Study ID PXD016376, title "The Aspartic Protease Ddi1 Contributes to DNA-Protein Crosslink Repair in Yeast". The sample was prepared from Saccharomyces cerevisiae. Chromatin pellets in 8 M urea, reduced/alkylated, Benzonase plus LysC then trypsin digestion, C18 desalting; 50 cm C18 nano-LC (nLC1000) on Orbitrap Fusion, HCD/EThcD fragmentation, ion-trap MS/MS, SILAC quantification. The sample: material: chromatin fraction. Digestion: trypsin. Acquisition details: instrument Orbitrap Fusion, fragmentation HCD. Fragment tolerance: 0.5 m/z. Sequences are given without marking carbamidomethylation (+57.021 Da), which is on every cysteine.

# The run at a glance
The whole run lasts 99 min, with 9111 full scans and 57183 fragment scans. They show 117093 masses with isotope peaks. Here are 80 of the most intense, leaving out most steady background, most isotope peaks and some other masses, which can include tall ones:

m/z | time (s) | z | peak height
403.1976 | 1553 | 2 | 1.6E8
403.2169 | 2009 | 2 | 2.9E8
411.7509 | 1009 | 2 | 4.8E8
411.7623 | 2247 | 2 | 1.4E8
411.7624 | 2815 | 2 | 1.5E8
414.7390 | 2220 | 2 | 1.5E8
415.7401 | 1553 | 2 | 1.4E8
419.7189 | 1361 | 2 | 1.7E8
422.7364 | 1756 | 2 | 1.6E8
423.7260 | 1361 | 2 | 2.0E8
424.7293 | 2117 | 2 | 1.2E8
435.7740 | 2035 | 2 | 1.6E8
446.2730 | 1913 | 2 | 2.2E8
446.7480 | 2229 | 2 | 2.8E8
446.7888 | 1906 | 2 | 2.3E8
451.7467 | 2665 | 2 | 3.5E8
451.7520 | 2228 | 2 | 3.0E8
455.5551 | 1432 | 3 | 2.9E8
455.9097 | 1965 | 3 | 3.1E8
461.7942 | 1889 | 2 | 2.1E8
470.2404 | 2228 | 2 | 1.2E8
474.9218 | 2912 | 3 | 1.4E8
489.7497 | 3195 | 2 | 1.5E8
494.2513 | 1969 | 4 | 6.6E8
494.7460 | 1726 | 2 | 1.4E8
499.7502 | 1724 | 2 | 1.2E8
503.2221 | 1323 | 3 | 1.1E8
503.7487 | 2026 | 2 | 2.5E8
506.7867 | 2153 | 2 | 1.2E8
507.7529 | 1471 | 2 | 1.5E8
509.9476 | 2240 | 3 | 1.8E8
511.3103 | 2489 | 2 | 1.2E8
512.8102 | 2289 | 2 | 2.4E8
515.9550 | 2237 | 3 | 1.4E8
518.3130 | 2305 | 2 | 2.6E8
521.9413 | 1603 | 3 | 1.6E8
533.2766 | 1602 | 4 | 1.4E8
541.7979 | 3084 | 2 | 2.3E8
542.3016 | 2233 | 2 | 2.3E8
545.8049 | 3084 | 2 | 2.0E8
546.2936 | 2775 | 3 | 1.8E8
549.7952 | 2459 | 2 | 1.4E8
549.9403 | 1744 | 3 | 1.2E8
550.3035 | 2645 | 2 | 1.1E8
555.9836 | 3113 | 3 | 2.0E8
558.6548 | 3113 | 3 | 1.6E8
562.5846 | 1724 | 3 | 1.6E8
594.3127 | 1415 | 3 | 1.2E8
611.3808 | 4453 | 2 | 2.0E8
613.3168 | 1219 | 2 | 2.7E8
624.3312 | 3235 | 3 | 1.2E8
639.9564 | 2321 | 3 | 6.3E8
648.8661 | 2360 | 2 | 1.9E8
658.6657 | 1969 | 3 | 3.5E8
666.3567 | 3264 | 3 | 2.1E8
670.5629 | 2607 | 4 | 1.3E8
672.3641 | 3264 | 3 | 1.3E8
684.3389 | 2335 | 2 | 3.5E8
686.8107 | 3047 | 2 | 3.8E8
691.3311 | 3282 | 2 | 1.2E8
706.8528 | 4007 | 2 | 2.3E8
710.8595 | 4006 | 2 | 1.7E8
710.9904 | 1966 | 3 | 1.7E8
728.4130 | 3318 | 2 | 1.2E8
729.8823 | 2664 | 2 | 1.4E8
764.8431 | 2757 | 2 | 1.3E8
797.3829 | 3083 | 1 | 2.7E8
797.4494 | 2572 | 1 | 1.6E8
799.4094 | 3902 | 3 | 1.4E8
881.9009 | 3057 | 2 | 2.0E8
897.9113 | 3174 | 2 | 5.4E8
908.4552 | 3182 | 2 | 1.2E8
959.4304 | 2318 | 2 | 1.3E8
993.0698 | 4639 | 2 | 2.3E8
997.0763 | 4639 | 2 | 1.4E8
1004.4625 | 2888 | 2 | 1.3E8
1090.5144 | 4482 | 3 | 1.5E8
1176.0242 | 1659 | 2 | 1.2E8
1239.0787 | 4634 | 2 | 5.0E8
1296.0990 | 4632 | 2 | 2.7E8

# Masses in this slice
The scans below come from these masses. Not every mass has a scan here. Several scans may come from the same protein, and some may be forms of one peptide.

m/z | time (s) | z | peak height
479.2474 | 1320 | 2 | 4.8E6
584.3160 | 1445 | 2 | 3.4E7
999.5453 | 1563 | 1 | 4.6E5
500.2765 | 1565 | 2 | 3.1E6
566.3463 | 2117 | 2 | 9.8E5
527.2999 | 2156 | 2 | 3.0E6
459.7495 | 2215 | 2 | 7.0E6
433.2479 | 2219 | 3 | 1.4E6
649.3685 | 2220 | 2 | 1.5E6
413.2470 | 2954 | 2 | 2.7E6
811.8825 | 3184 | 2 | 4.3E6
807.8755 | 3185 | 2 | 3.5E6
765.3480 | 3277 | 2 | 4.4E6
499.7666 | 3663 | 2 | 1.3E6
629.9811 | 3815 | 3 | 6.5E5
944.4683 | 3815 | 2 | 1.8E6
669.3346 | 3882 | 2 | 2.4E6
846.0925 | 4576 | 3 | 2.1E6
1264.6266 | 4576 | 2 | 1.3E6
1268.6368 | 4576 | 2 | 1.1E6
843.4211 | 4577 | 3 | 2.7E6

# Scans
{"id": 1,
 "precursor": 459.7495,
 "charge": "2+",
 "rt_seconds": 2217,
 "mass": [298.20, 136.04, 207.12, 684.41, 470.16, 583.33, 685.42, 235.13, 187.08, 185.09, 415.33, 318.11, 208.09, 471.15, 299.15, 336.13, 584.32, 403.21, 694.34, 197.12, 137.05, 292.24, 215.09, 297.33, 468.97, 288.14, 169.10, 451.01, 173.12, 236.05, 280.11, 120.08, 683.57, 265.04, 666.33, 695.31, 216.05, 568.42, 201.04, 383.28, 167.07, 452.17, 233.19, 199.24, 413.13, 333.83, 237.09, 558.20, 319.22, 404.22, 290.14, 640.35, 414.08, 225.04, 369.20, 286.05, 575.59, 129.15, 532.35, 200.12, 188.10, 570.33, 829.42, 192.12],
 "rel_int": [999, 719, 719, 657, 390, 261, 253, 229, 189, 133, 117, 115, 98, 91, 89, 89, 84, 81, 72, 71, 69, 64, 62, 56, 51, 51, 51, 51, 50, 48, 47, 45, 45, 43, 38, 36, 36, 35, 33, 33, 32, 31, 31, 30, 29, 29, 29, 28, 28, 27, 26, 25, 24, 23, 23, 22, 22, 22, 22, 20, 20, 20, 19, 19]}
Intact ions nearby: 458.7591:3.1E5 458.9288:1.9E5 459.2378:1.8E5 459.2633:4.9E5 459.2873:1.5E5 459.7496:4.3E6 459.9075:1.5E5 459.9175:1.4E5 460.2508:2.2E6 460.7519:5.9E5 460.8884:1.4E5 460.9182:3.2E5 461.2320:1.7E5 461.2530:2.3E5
Labelled peaks: 298.20 y2, 136.04 Imm-Y, 207.12 a2, 684.41 y6, 470.16 y4, 583.33 y5, 685.42 y6+i, 235.13 b2, 185.09 y1, 415.33 y7-H2O^2, 318.11 b3-H2O, 471.15 y4+i, 336.13 b3, 584.32 y5+i, 666.33 y6-H2O, 167.07 y1-H2O, 413.13 y3, 829.42 y7-H2O
Candidate peptides:
- AYTIGDIR(+10)	near certain
Source protein: Acetyl-CoA carboxylase (ACC1, Q00955)

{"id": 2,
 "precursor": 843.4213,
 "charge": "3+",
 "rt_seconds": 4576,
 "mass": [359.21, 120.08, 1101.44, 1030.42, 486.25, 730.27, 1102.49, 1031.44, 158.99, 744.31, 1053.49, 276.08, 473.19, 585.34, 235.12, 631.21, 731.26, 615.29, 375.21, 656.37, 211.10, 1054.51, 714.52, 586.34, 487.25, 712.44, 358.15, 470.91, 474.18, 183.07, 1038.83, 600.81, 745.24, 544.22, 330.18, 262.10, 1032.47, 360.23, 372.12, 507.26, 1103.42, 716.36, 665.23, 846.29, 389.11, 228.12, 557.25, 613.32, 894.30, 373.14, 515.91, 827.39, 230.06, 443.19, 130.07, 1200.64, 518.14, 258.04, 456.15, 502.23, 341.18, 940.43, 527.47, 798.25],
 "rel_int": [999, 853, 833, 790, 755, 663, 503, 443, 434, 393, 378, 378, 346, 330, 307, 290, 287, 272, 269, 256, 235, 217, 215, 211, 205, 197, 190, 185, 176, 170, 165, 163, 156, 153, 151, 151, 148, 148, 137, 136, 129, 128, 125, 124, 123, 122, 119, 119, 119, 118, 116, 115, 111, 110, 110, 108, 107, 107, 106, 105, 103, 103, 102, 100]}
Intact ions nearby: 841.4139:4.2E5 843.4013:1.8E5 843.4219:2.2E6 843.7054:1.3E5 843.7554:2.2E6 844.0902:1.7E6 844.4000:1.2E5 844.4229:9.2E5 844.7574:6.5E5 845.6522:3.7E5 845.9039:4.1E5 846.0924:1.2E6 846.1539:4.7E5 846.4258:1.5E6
Labelled peaks: 359.21 y3, 120.08 Imm-F, 1101.44 y10, 1030.42 y9, 730.27 y7, 1102.49 y10+i, 1031.44 y9+i, 158.99 Imm-W, 744.31 b7, 1053.49 b10, 473.19 y4, 631.21 b6, 731.26 y7+i, 615.29 y6, 1054.51 b10+i, 714.52 b13^2, 600.81 y11^2 or b11^2, 745.24 b7+i, 544.22 y5, 262.10 y2, 360.23 y3+i, 716.36 a7, 665.23 y12^2 or b12^2, 515.91 y9^2, 130.07 y1-NH3, 1200.64 b11 or y11, 456.15 y4-NH3, 502.23 b5, 341.18 y3-H2O, 940.43 b9
Candidate peptides:
- IGMAEEIVPLFQVAWNDAANPDK	near certain
Source protein: Acetyl-CoA carboxylase (ACC1, Q00955)

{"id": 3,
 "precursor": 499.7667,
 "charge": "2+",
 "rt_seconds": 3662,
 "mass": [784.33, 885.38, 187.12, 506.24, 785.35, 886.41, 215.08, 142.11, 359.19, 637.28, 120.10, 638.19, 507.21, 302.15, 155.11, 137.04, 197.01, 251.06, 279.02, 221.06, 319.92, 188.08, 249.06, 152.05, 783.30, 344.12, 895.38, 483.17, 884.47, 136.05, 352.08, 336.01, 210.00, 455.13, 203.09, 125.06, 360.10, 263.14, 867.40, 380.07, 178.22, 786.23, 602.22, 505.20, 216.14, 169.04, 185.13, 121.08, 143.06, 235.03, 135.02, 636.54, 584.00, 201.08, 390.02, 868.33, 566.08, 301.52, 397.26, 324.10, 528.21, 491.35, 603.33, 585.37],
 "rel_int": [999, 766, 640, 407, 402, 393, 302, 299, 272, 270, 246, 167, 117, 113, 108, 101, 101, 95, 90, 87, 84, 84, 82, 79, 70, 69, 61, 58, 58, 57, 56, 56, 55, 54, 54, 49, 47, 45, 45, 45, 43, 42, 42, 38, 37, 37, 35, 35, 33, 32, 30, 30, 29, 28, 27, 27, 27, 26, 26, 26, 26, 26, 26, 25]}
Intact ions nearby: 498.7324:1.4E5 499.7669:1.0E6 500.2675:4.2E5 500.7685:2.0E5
Labelled peaks: 784.33 y6, 885.38 y7, 187.12 a2, 506.24 y4, 785.35 y6+i, 886.41 y7+i, 215.08 b2, 359.19 y3, 637.28 y5, 120.10 Imm-F, 507.21 y4+i, 302.15 y2, 155.11 y1, 137.04 y1-H2O, 197.01 b2-H2O, 344.12 b3-H2O, 360.10 y3+i, 867.40 y7-H2O
Candidate peptides:
- ITFMFGFK(+8)	near certain
Source protein: Acetyl-CoA carboxylase (ACC1, Q00955)

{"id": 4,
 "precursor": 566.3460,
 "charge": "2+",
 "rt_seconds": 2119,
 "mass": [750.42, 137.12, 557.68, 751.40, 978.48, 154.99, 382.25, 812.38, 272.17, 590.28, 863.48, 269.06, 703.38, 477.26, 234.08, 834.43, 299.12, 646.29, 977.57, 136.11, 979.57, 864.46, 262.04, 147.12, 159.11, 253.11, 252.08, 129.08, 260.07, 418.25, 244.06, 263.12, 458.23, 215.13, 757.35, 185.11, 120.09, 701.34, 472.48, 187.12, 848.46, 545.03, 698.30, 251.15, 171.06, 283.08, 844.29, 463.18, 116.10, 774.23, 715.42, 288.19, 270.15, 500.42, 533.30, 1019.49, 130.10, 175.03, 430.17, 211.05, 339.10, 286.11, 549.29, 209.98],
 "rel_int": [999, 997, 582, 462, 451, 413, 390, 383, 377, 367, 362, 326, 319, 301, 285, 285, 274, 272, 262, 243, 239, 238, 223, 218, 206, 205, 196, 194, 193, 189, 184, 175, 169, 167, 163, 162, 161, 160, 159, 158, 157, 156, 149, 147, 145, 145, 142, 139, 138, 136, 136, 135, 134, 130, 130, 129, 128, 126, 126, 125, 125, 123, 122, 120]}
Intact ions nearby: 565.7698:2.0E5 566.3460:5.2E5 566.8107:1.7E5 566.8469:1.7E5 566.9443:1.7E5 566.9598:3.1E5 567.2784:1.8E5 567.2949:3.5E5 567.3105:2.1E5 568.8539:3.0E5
Labelled peaks: 750.42 b6, 137.12 y1-H2O, 557.68 precursor-H2O^2, 751.40 b6+i, 154.99 y1, 382.25 y3, 863.48 b7, 269.06 y2, 834.43 y7-H2O, 977.57 b8, 864.46 b7+i, 252.08 y2-NH3 or a2, 251.15 y2-H2O
Candidate peptides:
- LR(+10)EILDLNK(+8)	near certain
Source protein: Acetyl-CoA carboxylase (ACC1, Q00955)

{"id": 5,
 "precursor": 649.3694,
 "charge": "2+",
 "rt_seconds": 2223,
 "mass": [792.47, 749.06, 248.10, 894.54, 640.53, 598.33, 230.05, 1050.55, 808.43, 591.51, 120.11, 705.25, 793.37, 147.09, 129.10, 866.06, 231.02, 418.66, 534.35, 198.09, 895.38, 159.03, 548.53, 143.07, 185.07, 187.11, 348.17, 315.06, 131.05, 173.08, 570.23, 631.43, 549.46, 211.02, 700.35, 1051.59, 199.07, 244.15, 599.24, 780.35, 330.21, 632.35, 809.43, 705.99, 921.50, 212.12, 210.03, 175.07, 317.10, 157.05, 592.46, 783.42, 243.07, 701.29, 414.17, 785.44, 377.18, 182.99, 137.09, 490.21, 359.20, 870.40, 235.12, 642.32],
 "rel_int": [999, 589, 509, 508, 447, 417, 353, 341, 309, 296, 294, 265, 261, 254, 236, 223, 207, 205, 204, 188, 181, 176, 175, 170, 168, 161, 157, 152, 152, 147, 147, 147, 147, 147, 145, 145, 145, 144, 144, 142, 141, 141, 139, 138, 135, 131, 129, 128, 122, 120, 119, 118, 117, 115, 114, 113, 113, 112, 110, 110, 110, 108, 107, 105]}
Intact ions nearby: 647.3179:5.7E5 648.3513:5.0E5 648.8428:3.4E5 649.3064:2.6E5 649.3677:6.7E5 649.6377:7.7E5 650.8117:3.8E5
Labelled peaks: 248.10 y2, 640.53 precursor-H2O^2, 598.33 b5, 1050.55 b9, 808.43 b7, 147.09 y1, 129.10 a1 or y1-H2O, 700.35 y6, 1051.59 b9+i, 599.24 b5+i, 809.43 b7+i, 921.50 b8, 243.07 a2, 377.18 y3, 490.21 y4, 359.20 y3-H2O
Candidate peptides:
- RNMPVPILETK	near certain
Source protein: Acetyl-CoA carboxylase (ACC1, Q00955)

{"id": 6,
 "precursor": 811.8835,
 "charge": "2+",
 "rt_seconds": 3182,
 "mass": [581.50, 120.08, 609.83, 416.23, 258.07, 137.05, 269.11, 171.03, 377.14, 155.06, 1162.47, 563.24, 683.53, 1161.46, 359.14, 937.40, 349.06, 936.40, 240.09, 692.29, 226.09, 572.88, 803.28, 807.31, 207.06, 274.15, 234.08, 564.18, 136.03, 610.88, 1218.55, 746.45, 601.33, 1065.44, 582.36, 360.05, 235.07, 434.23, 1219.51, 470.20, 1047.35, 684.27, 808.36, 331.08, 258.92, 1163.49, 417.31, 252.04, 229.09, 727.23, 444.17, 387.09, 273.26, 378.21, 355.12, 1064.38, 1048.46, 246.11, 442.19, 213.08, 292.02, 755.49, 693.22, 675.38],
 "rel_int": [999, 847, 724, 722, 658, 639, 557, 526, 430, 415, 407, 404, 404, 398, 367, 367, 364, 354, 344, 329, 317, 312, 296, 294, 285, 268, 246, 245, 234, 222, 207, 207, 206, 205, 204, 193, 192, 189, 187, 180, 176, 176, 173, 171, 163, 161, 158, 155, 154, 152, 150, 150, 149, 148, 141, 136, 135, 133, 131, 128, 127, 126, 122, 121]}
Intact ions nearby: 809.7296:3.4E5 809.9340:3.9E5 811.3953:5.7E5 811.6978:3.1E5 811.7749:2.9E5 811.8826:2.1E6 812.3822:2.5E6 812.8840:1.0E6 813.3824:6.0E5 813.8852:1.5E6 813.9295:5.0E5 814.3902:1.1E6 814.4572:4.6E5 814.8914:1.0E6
Labelled peaks: 581.50 y9^2, 120.08 Imm-F, 609.83 y10^2, 416.23 y3, 258.07 b3, 137.05 y1-H2O, 269.11 y2, 171.03 b2, 377.14 a4, 155.06 y1, 563.24 y4, 683.53 y11^2, 1161.46 y9, 936.40 y7, 240.09 b3-H2O, 692.29 y5, 807.31 y6, 1218.55 y10, 746.45 y13-H2O^2, 434.23 a5, 1219.51 y10+i, 1047.35 y8-NH3, 808.36 y6+i, 417.31 y3+i, 252.04 y2-NH3, 444.17 b5-H2O, 387.09 b4-H2O, 1064.38 y8, 1048.46 y8-NH3+i, 755.49 y13^2, 693.22 y5+i
Candidate peptides:
- IGSFGPQEDEFFNK(+8)	near certain
Source protein: Acetyl-CoA carboxylase (ACC1, Q00955)

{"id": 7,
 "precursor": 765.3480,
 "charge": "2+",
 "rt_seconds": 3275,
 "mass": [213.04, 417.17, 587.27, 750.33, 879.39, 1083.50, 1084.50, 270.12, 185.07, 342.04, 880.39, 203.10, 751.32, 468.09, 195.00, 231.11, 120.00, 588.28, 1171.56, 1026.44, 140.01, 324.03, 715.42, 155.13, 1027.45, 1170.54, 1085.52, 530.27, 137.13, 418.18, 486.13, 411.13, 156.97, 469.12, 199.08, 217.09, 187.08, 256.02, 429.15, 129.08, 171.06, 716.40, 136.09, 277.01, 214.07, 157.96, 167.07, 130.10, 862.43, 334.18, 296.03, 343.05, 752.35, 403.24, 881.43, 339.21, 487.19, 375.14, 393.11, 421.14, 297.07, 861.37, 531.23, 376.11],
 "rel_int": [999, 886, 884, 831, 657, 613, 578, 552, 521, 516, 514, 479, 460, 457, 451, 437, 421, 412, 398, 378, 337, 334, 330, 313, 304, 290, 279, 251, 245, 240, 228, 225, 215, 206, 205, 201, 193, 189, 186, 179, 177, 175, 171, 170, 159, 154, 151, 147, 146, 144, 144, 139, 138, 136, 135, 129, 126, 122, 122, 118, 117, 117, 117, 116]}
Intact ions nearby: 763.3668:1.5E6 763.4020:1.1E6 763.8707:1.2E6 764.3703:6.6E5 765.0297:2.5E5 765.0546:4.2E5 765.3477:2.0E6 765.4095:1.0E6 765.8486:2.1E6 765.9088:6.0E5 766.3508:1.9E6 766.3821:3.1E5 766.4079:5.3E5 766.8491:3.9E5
Labelled peaks: 213.04 b2-H2O, 417.17 y3, 587.27 y5, 750.33 y6, 879.39 y7, 1083.50 y9, 270.12 y2, 342.04 b3-H2O, 203.10 a2, 751.32 y6+i, 231.11 b2, 120.00 Imm-F, 588.28 y5+i, 1026.44 y8, 155.13 y1, 1027.45 y8+i, 1170.54 y10, 530.27 y4, 137.13 y1-H2O, 418.18 y3+i, 486.13 b5-H2O, 429.15 b4-H2O, 136.09 Imm-Y, 861.37 y7-H2O, 531.23 y4+i
Candidate peptides:
- ETESGFEYGLFDK(+8)	near certain
Source protein: Acetyl-CoA carboxylase (ACC1, Q00955)

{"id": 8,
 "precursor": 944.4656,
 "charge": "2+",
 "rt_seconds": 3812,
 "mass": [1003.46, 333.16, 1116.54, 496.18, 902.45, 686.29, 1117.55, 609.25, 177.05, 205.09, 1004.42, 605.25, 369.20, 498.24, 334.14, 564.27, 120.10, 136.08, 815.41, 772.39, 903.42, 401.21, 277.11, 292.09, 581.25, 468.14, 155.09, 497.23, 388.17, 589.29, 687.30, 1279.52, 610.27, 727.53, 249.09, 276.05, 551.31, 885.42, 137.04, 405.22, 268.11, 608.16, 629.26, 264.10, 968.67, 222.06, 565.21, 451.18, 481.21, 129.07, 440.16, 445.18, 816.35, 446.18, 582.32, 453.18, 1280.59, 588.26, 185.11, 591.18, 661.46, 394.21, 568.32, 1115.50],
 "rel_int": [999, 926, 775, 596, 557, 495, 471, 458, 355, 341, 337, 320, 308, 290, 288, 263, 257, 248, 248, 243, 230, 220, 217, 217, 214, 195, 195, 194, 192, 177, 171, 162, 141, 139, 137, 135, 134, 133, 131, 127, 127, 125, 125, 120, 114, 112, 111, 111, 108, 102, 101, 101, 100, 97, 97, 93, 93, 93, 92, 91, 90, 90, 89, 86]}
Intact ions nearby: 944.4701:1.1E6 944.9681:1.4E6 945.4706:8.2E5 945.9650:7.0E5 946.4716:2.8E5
Labelled peaks: 1003.46 y9, 333.16 b3, 1116.54 y10, 496.18 b4, 902.45 y8, 686.29 y6, 1117.55 y10+i, 609.25 b5, 177.05 a2, 205.09 b2, 1004.42 y9+i, 369.20 y3, 498.24 y4, 120.10 Imm-F, 136.08 Imm-Y, 815.41 y7, 772.39 b6, 903.42 y8+i, 581.25 a5, 468.14 a4, 155.09 y1, 497.23 b4+i, 687.30 y6+i, 1279.52 y11, 610.27 b5+i, 885.42 b7, 268.11 y2, 629.26 y5, 481.21 y4-NH3, 816.35 y7+i, 1280.59 y11+i, 591.18 b5-H2O
Candidate peptides:
- GFQYLYLTSEGMETLK(+8)	near certain
Source protein: Acetyl-CoA carboxylase (ACC1, Q00955)

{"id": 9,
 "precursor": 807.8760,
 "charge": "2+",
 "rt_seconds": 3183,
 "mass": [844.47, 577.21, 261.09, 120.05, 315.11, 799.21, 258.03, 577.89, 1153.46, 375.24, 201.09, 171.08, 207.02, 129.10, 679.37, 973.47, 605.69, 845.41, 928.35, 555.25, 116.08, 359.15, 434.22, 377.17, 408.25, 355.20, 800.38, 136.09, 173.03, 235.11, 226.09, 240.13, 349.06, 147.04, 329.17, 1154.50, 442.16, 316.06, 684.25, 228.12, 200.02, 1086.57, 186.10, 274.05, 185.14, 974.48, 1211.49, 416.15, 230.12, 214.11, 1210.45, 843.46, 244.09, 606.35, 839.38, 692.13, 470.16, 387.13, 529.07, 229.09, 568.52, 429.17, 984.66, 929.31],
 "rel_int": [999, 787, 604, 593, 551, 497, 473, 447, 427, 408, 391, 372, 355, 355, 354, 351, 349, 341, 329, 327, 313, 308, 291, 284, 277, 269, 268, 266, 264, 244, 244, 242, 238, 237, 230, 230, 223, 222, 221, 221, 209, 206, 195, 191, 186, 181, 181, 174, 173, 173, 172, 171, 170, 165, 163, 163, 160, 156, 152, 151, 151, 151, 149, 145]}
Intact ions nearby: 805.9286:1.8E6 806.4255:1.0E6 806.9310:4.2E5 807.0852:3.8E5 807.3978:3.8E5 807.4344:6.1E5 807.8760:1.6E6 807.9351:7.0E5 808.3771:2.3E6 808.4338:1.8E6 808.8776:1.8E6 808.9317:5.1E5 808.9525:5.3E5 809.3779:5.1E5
Compared with scan 6, the neutral mass is about 8.02 Da lighter. Recurring here: that scan's b2 and b3. Moved by the same mass: scan 6's y1 to 147.04, y2 to 261.09, y3 to 408.25, y4 to 555.25, y5 to 684.25.
Labelled peaks: 577.21 y9^2, 261.09 y2, 120.05 Imm-F, 258.03 b3, 1153.46 y9, 171.08 b2, 129.10 y1-H2O, 679.37 y11^2, 605.69 y10^2, 928.35 y7, 555.25 y4, 434.22 a5, 377.17 a4, 408.25 y3, 240.13 b3-H2O, 147.04 y1, 1154.50 y9+i, 684.25 y5, 230.12 a3, 1210.45 y10, 244.09 y2-NH3, 387.13 b4-H2O, 929.31 y7+i
Candidate peptides:
- IGSFGPQEDEFFNK	near certain
Source protein: Acetyl-CoA carboxylase (ACC1, Q00955)

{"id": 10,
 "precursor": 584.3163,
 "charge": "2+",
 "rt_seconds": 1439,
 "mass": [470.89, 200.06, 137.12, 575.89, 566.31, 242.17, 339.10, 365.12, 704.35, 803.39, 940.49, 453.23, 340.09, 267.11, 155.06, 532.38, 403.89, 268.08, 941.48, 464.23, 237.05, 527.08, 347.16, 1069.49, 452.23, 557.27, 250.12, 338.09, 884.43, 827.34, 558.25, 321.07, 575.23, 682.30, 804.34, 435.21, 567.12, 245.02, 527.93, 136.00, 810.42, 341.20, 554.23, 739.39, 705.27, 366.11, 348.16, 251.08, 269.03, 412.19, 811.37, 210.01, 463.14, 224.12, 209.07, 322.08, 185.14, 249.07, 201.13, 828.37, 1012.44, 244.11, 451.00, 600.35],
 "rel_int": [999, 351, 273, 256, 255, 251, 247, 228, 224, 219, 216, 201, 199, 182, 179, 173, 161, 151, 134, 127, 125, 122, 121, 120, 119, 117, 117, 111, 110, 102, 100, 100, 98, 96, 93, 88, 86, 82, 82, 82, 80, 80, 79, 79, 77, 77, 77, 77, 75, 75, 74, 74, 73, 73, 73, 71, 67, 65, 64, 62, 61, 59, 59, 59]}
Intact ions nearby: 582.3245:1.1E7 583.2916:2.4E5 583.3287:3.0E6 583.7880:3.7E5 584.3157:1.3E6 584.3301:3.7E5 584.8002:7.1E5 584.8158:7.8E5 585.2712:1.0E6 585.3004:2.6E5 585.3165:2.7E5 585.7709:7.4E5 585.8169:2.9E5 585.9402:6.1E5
Labelled peaks: 470.89 y8^2, 200.06 a2, 137.12 y1-H2O, 242.17 y2, 365.12 b3, 704.35 y6, 803.39 y7, 940.49 y8, 155.06 y1, 941.48 y8+i, 464.23 b4, 347.16 b3-H2O, 827.34 b7, 575.23 precursor-H2O^2, 804.34 y7+i, 136.00 Imm-Y, 810.42 b7-NH3, 341.20 y3, 739.39 b6-NH3, 705.27 y6+i, 366.11 b3+i, 412.19 y4, 210.01 b2-H2O, 224.12 y2-H2O, 828.37 b7+i
Candidate peptides:
- NIHVYEAVSK(+8)	near certain
Source protein: Acetyl-CoA carboxylase (ACC1, Q00955)

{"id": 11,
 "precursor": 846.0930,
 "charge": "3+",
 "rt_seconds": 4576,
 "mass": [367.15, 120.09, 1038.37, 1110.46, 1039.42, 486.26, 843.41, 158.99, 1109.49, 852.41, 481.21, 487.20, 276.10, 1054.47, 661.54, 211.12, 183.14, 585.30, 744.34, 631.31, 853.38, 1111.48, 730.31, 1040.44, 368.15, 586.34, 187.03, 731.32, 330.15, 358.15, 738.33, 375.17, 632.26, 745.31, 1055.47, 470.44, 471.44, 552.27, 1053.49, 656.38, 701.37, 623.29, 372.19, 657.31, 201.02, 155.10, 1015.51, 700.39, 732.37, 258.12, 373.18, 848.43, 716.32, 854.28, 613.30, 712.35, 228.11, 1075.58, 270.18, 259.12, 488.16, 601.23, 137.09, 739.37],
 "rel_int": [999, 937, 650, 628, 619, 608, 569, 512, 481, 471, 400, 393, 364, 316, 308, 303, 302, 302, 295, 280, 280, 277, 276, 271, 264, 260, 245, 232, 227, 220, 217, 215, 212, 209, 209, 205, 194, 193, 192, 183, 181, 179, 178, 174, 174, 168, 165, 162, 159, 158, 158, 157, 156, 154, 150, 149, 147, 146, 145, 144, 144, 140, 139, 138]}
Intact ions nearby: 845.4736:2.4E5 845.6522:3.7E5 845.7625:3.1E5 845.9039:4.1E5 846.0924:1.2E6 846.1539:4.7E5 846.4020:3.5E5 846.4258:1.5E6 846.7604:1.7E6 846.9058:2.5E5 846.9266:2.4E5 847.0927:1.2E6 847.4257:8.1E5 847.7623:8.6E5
Relative to scan 2, this peptide measures about 8.02 Da heavier. The peaks in common include that scan's b6, b7 and b10. Moved by the same mass: scan 2's y2 to 270.18, y3 to 367.15, y4 to 481.21, y5 to 552.27, y6 to 623.29.
Labelled peaks: 367.15 y3, 120.09 Imm-F, 1038.37 y9, 843.41 b8, 158.99 Imm-W, 1109.49 y10, 852.41 y8, 481.21 y4, 744.34 b7, 631.31 b6, 853.38 y8+i, 368.15 y3+i, 738.33 y7, 552.27 y5, 1053.49 b10, 623.29 y6, 155.10 y1, 716.32 a7, 613.30 b6-H2O, 270.18 y2, 137.09 y1-H2O
Candidate peptides:
- IGMAEEIVPLFQVAWNDAANPDK(+8)	near certain
Source protein: Acetyl-CoA carboxylase (ACC1, Q00955)

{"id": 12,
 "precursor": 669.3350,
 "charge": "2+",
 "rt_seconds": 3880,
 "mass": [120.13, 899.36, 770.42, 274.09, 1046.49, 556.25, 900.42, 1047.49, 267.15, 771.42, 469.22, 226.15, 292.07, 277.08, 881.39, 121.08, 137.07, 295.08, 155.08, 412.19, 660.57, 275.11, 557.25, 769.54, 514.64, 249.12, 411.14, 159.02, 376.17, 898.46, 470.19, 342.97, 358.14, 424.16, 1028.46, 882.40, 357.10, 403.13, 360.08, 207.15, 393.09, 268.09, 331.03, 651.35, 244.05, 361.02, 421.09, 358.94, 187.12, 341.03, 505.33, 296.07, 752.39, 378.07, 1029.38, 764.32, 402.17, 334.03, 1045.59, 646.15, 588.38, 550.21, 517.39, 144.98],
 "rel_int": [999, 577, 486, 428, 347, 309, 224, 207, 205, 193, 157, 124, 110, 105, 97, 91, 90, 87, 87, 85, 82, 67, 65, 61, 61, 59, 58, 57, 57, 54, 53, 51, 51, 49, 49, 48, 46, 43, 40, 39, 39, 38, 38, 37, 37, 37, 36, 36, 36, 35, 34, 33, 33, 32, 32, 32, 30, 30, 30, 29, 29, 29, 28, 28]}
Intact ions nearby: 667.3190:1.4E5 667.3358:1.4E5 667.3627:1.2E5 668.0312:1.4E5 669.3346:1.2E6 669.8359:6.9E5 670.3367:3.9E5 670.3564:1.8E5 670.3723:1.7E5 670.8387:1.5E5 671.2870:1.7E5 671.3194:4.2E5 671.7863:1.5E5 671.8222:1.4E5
Labelled peaks: 120.13 Imm-F, 899.36 y8, 770.42 y7, 274.09 b3-H2O, 1046.49 y9, 556.25 y5, 900.42 y8+i, 1047.49 y9+i, 771.42 y7+i, 469.22 y4, 226.15 y2, 292.07 b3, 881.39 y8-H2O, 137.07 y1-H2O, 155.08 y1, 412.19 y3, 660.57 precursor-H2O^2, 557.25 y5+i, 411.14 a4, 159.02 Imm-W, 470.19 y4+i, 1028.46 y9-H2O, 421.09 b4-H2O, 752.39 y7-H2O, 764.32 b7-H2O, 550.21 b5-H2O, 144.98 b2
Candidate peptides:
- GSFFETLSGWAK(+8)	near certain
Source protein: Acetyl-CoA carboxylase (ACC1, Q00955)

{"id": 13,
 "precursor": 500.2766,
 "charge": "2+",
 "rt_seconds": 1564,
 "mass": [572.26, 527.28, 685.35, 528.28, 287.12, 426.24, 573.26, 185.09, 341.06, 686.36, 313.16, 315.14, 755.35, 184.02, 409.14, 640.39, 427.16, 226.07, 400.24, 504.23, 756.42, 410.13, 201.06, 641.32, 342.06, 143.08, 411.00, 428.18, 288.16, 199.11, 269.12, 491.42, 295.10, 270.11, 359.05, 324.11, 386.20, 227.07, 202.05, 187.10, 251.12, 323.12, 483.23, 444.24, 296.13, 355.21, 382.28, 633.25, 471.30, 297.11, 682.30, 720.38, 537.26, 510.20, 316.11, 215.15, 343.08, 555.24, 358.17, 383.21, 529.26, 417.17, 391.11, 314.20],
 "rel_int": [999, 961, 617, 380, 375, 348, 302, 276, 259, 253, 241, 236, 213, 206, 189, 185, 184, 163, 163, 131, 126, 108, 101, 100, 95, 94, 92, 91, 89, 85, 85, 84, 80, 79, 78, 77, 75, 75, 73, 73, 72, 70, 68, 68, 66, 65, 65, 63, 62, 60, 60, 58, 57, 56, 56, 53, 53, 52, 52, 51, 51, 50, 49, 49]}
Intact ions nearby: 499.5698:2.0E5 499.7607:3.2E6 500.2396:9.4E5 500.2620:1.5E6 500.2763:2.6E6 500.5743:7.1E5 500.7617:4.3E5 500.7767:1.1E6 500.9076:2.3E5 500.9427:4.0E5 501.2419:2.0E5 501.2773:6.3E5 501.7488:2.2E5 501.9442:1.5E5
Labelled peaks: 572.26 y6, 685.35 y7, 287.12 y6^2 or a4, 426.24 y4-H2O, 573.26 y6+i, 185.09 y1, 686.36 y7+i, 315.14 b4, 184.02 b3-H2O, 400.24 a5 or y8^2, 491.42 precursor-H2O^2, 483.23 y5-H2O, 444.24 y4, 355.21 y3-H2O, 555.24 y6-NH3
Candidate peptides:
- GSGLIAGATSR(+10)	near certain
Source protein: Acetyl-CoA carboxylase (ACC1, Q00955)

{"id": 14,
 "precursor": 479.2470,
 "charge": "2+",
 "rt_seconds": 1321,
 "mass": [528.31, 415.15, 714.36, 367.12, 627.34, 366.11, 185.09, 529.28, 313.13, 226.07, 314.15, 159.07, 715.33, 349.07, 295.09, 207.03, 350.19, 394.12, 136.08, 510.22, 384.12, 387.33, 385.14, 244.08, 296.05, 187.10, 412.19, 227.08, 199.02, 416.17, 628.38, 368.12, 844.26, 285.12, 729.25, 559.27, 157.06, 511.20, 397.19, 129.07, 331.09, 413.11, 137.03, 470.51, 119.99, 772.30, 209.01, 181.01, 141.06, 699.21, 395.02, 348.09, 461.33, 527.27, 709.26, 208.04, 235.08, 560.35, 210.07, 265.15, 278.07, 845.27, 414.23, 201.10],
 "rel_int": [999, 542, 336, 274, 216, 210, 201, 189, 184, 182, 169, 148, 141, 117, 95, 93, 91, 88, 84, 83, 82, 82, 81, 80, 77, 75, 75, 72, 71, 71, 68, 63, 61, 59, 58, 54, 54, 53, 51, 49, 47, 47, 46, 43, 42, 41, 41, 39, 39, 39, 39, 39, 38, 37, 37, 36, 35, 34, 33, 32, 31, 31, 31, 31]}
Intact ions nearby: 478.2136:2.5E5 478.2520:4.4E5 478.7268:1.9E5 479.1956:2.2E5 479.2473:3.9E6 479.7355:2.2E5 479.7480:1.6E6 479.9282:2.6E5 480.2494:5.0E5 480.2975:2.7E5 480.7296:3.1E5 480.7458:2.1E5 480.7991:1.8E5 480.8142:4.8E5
Labelled peaks: 528.31 y4, 415.15 y3, 714.36 y6, 627.34 y5, 185.09 y1, 529.28 y4+i, 313.13 b3-H2O, 226.07 b2-H2O, 715.33 y6+i, 510.22 y4-H2O, 244.08 b2, 412.19 b4-H2O, 416.17 y3+i, 628.38 y5+i, 397.19 y3-H2O, 331.09 b3
Candidate peptides:
- ENSVLTER(+10)	near certain
Source protein: Acetyl-CoA carboxylase (ACC1, Q00955)

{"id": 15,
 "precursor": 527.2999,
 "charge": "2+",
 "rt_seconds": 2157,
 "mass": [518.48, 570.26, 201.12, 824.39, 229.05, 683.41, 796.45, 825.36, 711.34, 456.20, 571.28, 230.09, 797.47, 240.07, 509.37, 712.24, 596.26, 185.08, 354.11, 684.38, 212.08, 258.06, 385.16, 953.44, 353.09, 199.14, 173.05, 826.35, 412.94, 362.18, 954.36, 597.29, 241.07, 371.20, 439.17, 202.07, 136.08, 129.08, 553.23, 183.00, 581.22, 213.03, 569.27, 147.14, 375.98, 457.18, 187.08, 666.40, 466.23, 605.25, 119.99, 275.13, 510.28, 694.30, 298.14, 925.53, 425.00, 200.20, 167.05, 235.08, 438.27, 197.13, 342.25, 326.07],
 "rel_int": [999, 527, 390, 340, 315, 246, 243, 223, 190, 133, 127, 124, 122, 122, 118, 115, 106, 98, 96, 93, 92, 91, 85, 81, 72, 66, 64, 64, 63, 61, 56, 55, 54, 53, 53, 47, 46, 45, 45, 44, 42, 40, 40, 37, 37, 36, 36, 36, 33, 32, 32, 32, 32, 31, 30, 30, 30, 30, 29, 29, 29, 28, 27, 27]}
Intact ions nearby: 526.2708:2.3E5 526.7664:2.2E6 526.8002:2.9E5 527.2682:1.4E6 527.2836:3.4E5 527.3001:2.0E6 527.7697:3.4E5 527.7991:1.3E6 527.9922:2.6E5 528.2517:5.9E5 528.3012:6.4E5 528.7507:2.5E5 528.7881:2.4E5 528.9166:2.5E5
Labelled peaks: 518.48 precursor-H2O^2, 570.26 y5, 229.05 y4^2, 683.41 y6, 796.45 y7, 456.20 y4, 571.28 y5+i, 797.47 y7+i, 240.07 b2-H2O, 185.08 y1, 354.11 b3-NH3, 684.38 y6+i, 258.06 b2, 385.16 y3, 353.09 b3-H2O, 371.20 b3, 439.17 y4-NH3, 553.23 y5-NH3, 581.22 b5-NH3, 457.18 y4+i, 666.40 y6-NH3, 466.23 b4-H2O, 298.14 y2, 925.53 y8, 167.05 y1-H2O, 438.27 y4-H2O, 342.25 y6^2
Candidate peptides:
- QELINASIR(+10)	near certain
Source protein: Acetyl-CoA carboxylase (ACC1, Q00955)

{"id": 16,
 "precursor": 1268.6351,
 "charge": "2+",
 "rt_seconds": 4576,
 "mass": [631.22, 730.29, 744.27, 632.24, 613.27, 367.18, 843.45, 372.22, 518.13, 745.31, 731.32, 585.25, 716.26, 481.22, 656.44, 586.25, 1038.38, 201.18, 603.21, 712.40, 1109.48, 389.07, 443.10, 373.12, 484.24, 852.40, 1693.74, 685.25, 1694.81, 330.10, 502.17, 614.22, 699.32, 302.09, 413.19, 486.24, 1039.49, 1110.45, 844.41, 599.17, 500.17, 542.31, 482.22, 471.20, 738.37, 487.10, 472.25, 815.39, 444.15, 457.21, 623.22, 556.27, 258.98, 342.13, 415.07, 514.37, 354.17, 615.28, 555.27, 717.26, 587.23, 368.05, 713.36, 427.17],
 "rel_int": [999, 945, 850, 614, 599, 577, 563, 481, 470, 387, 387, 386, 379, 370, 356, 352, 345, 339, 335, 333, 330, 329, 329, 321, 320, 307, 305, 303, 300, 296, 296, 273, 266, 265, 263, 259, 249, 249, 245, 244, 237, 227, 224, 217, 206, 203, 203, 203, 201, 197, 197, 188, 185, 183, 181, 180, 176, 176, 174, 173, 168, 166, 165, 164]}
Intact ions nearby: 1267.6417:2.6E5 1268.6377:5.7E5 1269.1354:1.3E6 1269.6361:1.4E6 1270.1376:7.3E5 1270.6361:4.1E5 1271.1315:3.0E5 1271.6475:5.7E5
The same neutral mass as scan 11, at another charge and at about the same time. Recurring here: scan 11's b8, y3, y4, y6, y7, y8, y9 and y10.
Labelled peaks: 631.22 b6, 744.27 b7, 613.27 b6-H2O, 367.18 y3, 843.45 b8, 745.31 b7+i, 481.22 y4, 1038.38 y9, 603.21 a6, 1109.48 y10, 484.24 b5-H2O, 852.40 y8, 1693.74 y15, 1694.81 y15+i, 502.17 b5, 614.22 b6-H2O+i, 302.09 b3, 1039.49 y9+i, 1110.45 y10+i, 844.41 b8+i, 738.37 y7, 815.39 a8, 623.22 y6, 368.05 y3+i
Candidate peptides:
- IGMAEEIVPLFQVAWNDAANPDK(+8)	near certain
Source protein: Acetyl-CoA carboxylase (ACC1, Q00955)

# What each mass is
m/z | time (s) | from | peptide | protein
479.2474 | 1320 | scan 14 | ENSVLTER(+10) | ACC1
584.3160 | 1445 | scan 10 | NIHVYEAVSK(+8) | ACC1
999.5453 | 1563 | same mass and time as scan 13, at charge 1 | GSGLIAGATSR(+10) | ACC1
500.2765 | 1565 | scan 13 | GSGLIAGATSR(+10) | ACC1
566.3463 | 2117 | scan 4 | LR(+10)EILDLNK(+8) | ACC1
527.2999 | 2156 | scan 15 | QELINASIR(+10) | ACC1
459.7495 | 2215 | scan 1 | AYTIGDIR(+10) | ACC1
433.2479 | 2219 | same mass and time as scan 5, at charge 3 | RNMPVPILETK | ACC1
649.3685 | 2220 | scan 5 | RNMPVPILETK | ACC1
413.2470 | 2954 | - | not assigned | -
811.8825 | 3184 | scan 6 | IGSFGPQEDEFFNK(+8) | ACC1
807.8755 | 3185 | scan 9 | IGSFGPQEDEFFNK | ACC1
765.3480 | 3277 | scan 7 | ETESGFEYGLFDK(+8) | ACC1
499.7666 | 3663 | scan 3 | ITFMFGFK(+8) | ACC1
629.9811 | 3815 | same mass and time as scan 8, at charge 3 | GFQYLYLTSEGMETLK(+8) | ACC1
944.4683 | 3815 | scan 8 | GFQYLYLTSEGMETLK(+8) | ACC1
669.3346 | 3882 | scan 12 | GSFFETLSGWAK(+8) | ACC1
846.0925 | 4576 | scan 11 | IGMAEEIVPLFQVAWNDAANPDK(+8) | ACC1
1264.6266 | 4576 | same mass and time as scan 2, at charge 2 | IGMAEEIVPLFQVAWNDAANPDK | ACC1
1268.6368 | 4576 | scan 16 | IGMAEEIVPLFQVAWNDAANPDK(+8) | ACC1
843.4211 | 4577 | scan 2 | IGMAEEIVPLFQVAWNDAANPDK | ACC1

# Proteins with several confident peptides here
- Scans 1, 2, 3, 4, 5, 6, 7, 8, 9, 10, 11, 12, 13, 14, 15 and 16: 13 peptides of Acetyl-CoA carboxylase (ACC1, Q00955). These scans cover residues 1112-1119, 1242-1259, 1261-1268, 1319-1328, 1593-1606, 1629-1667, 1672-1679, 1707-1717, 1814-1824 and 1851-1875 of its 2233 residues.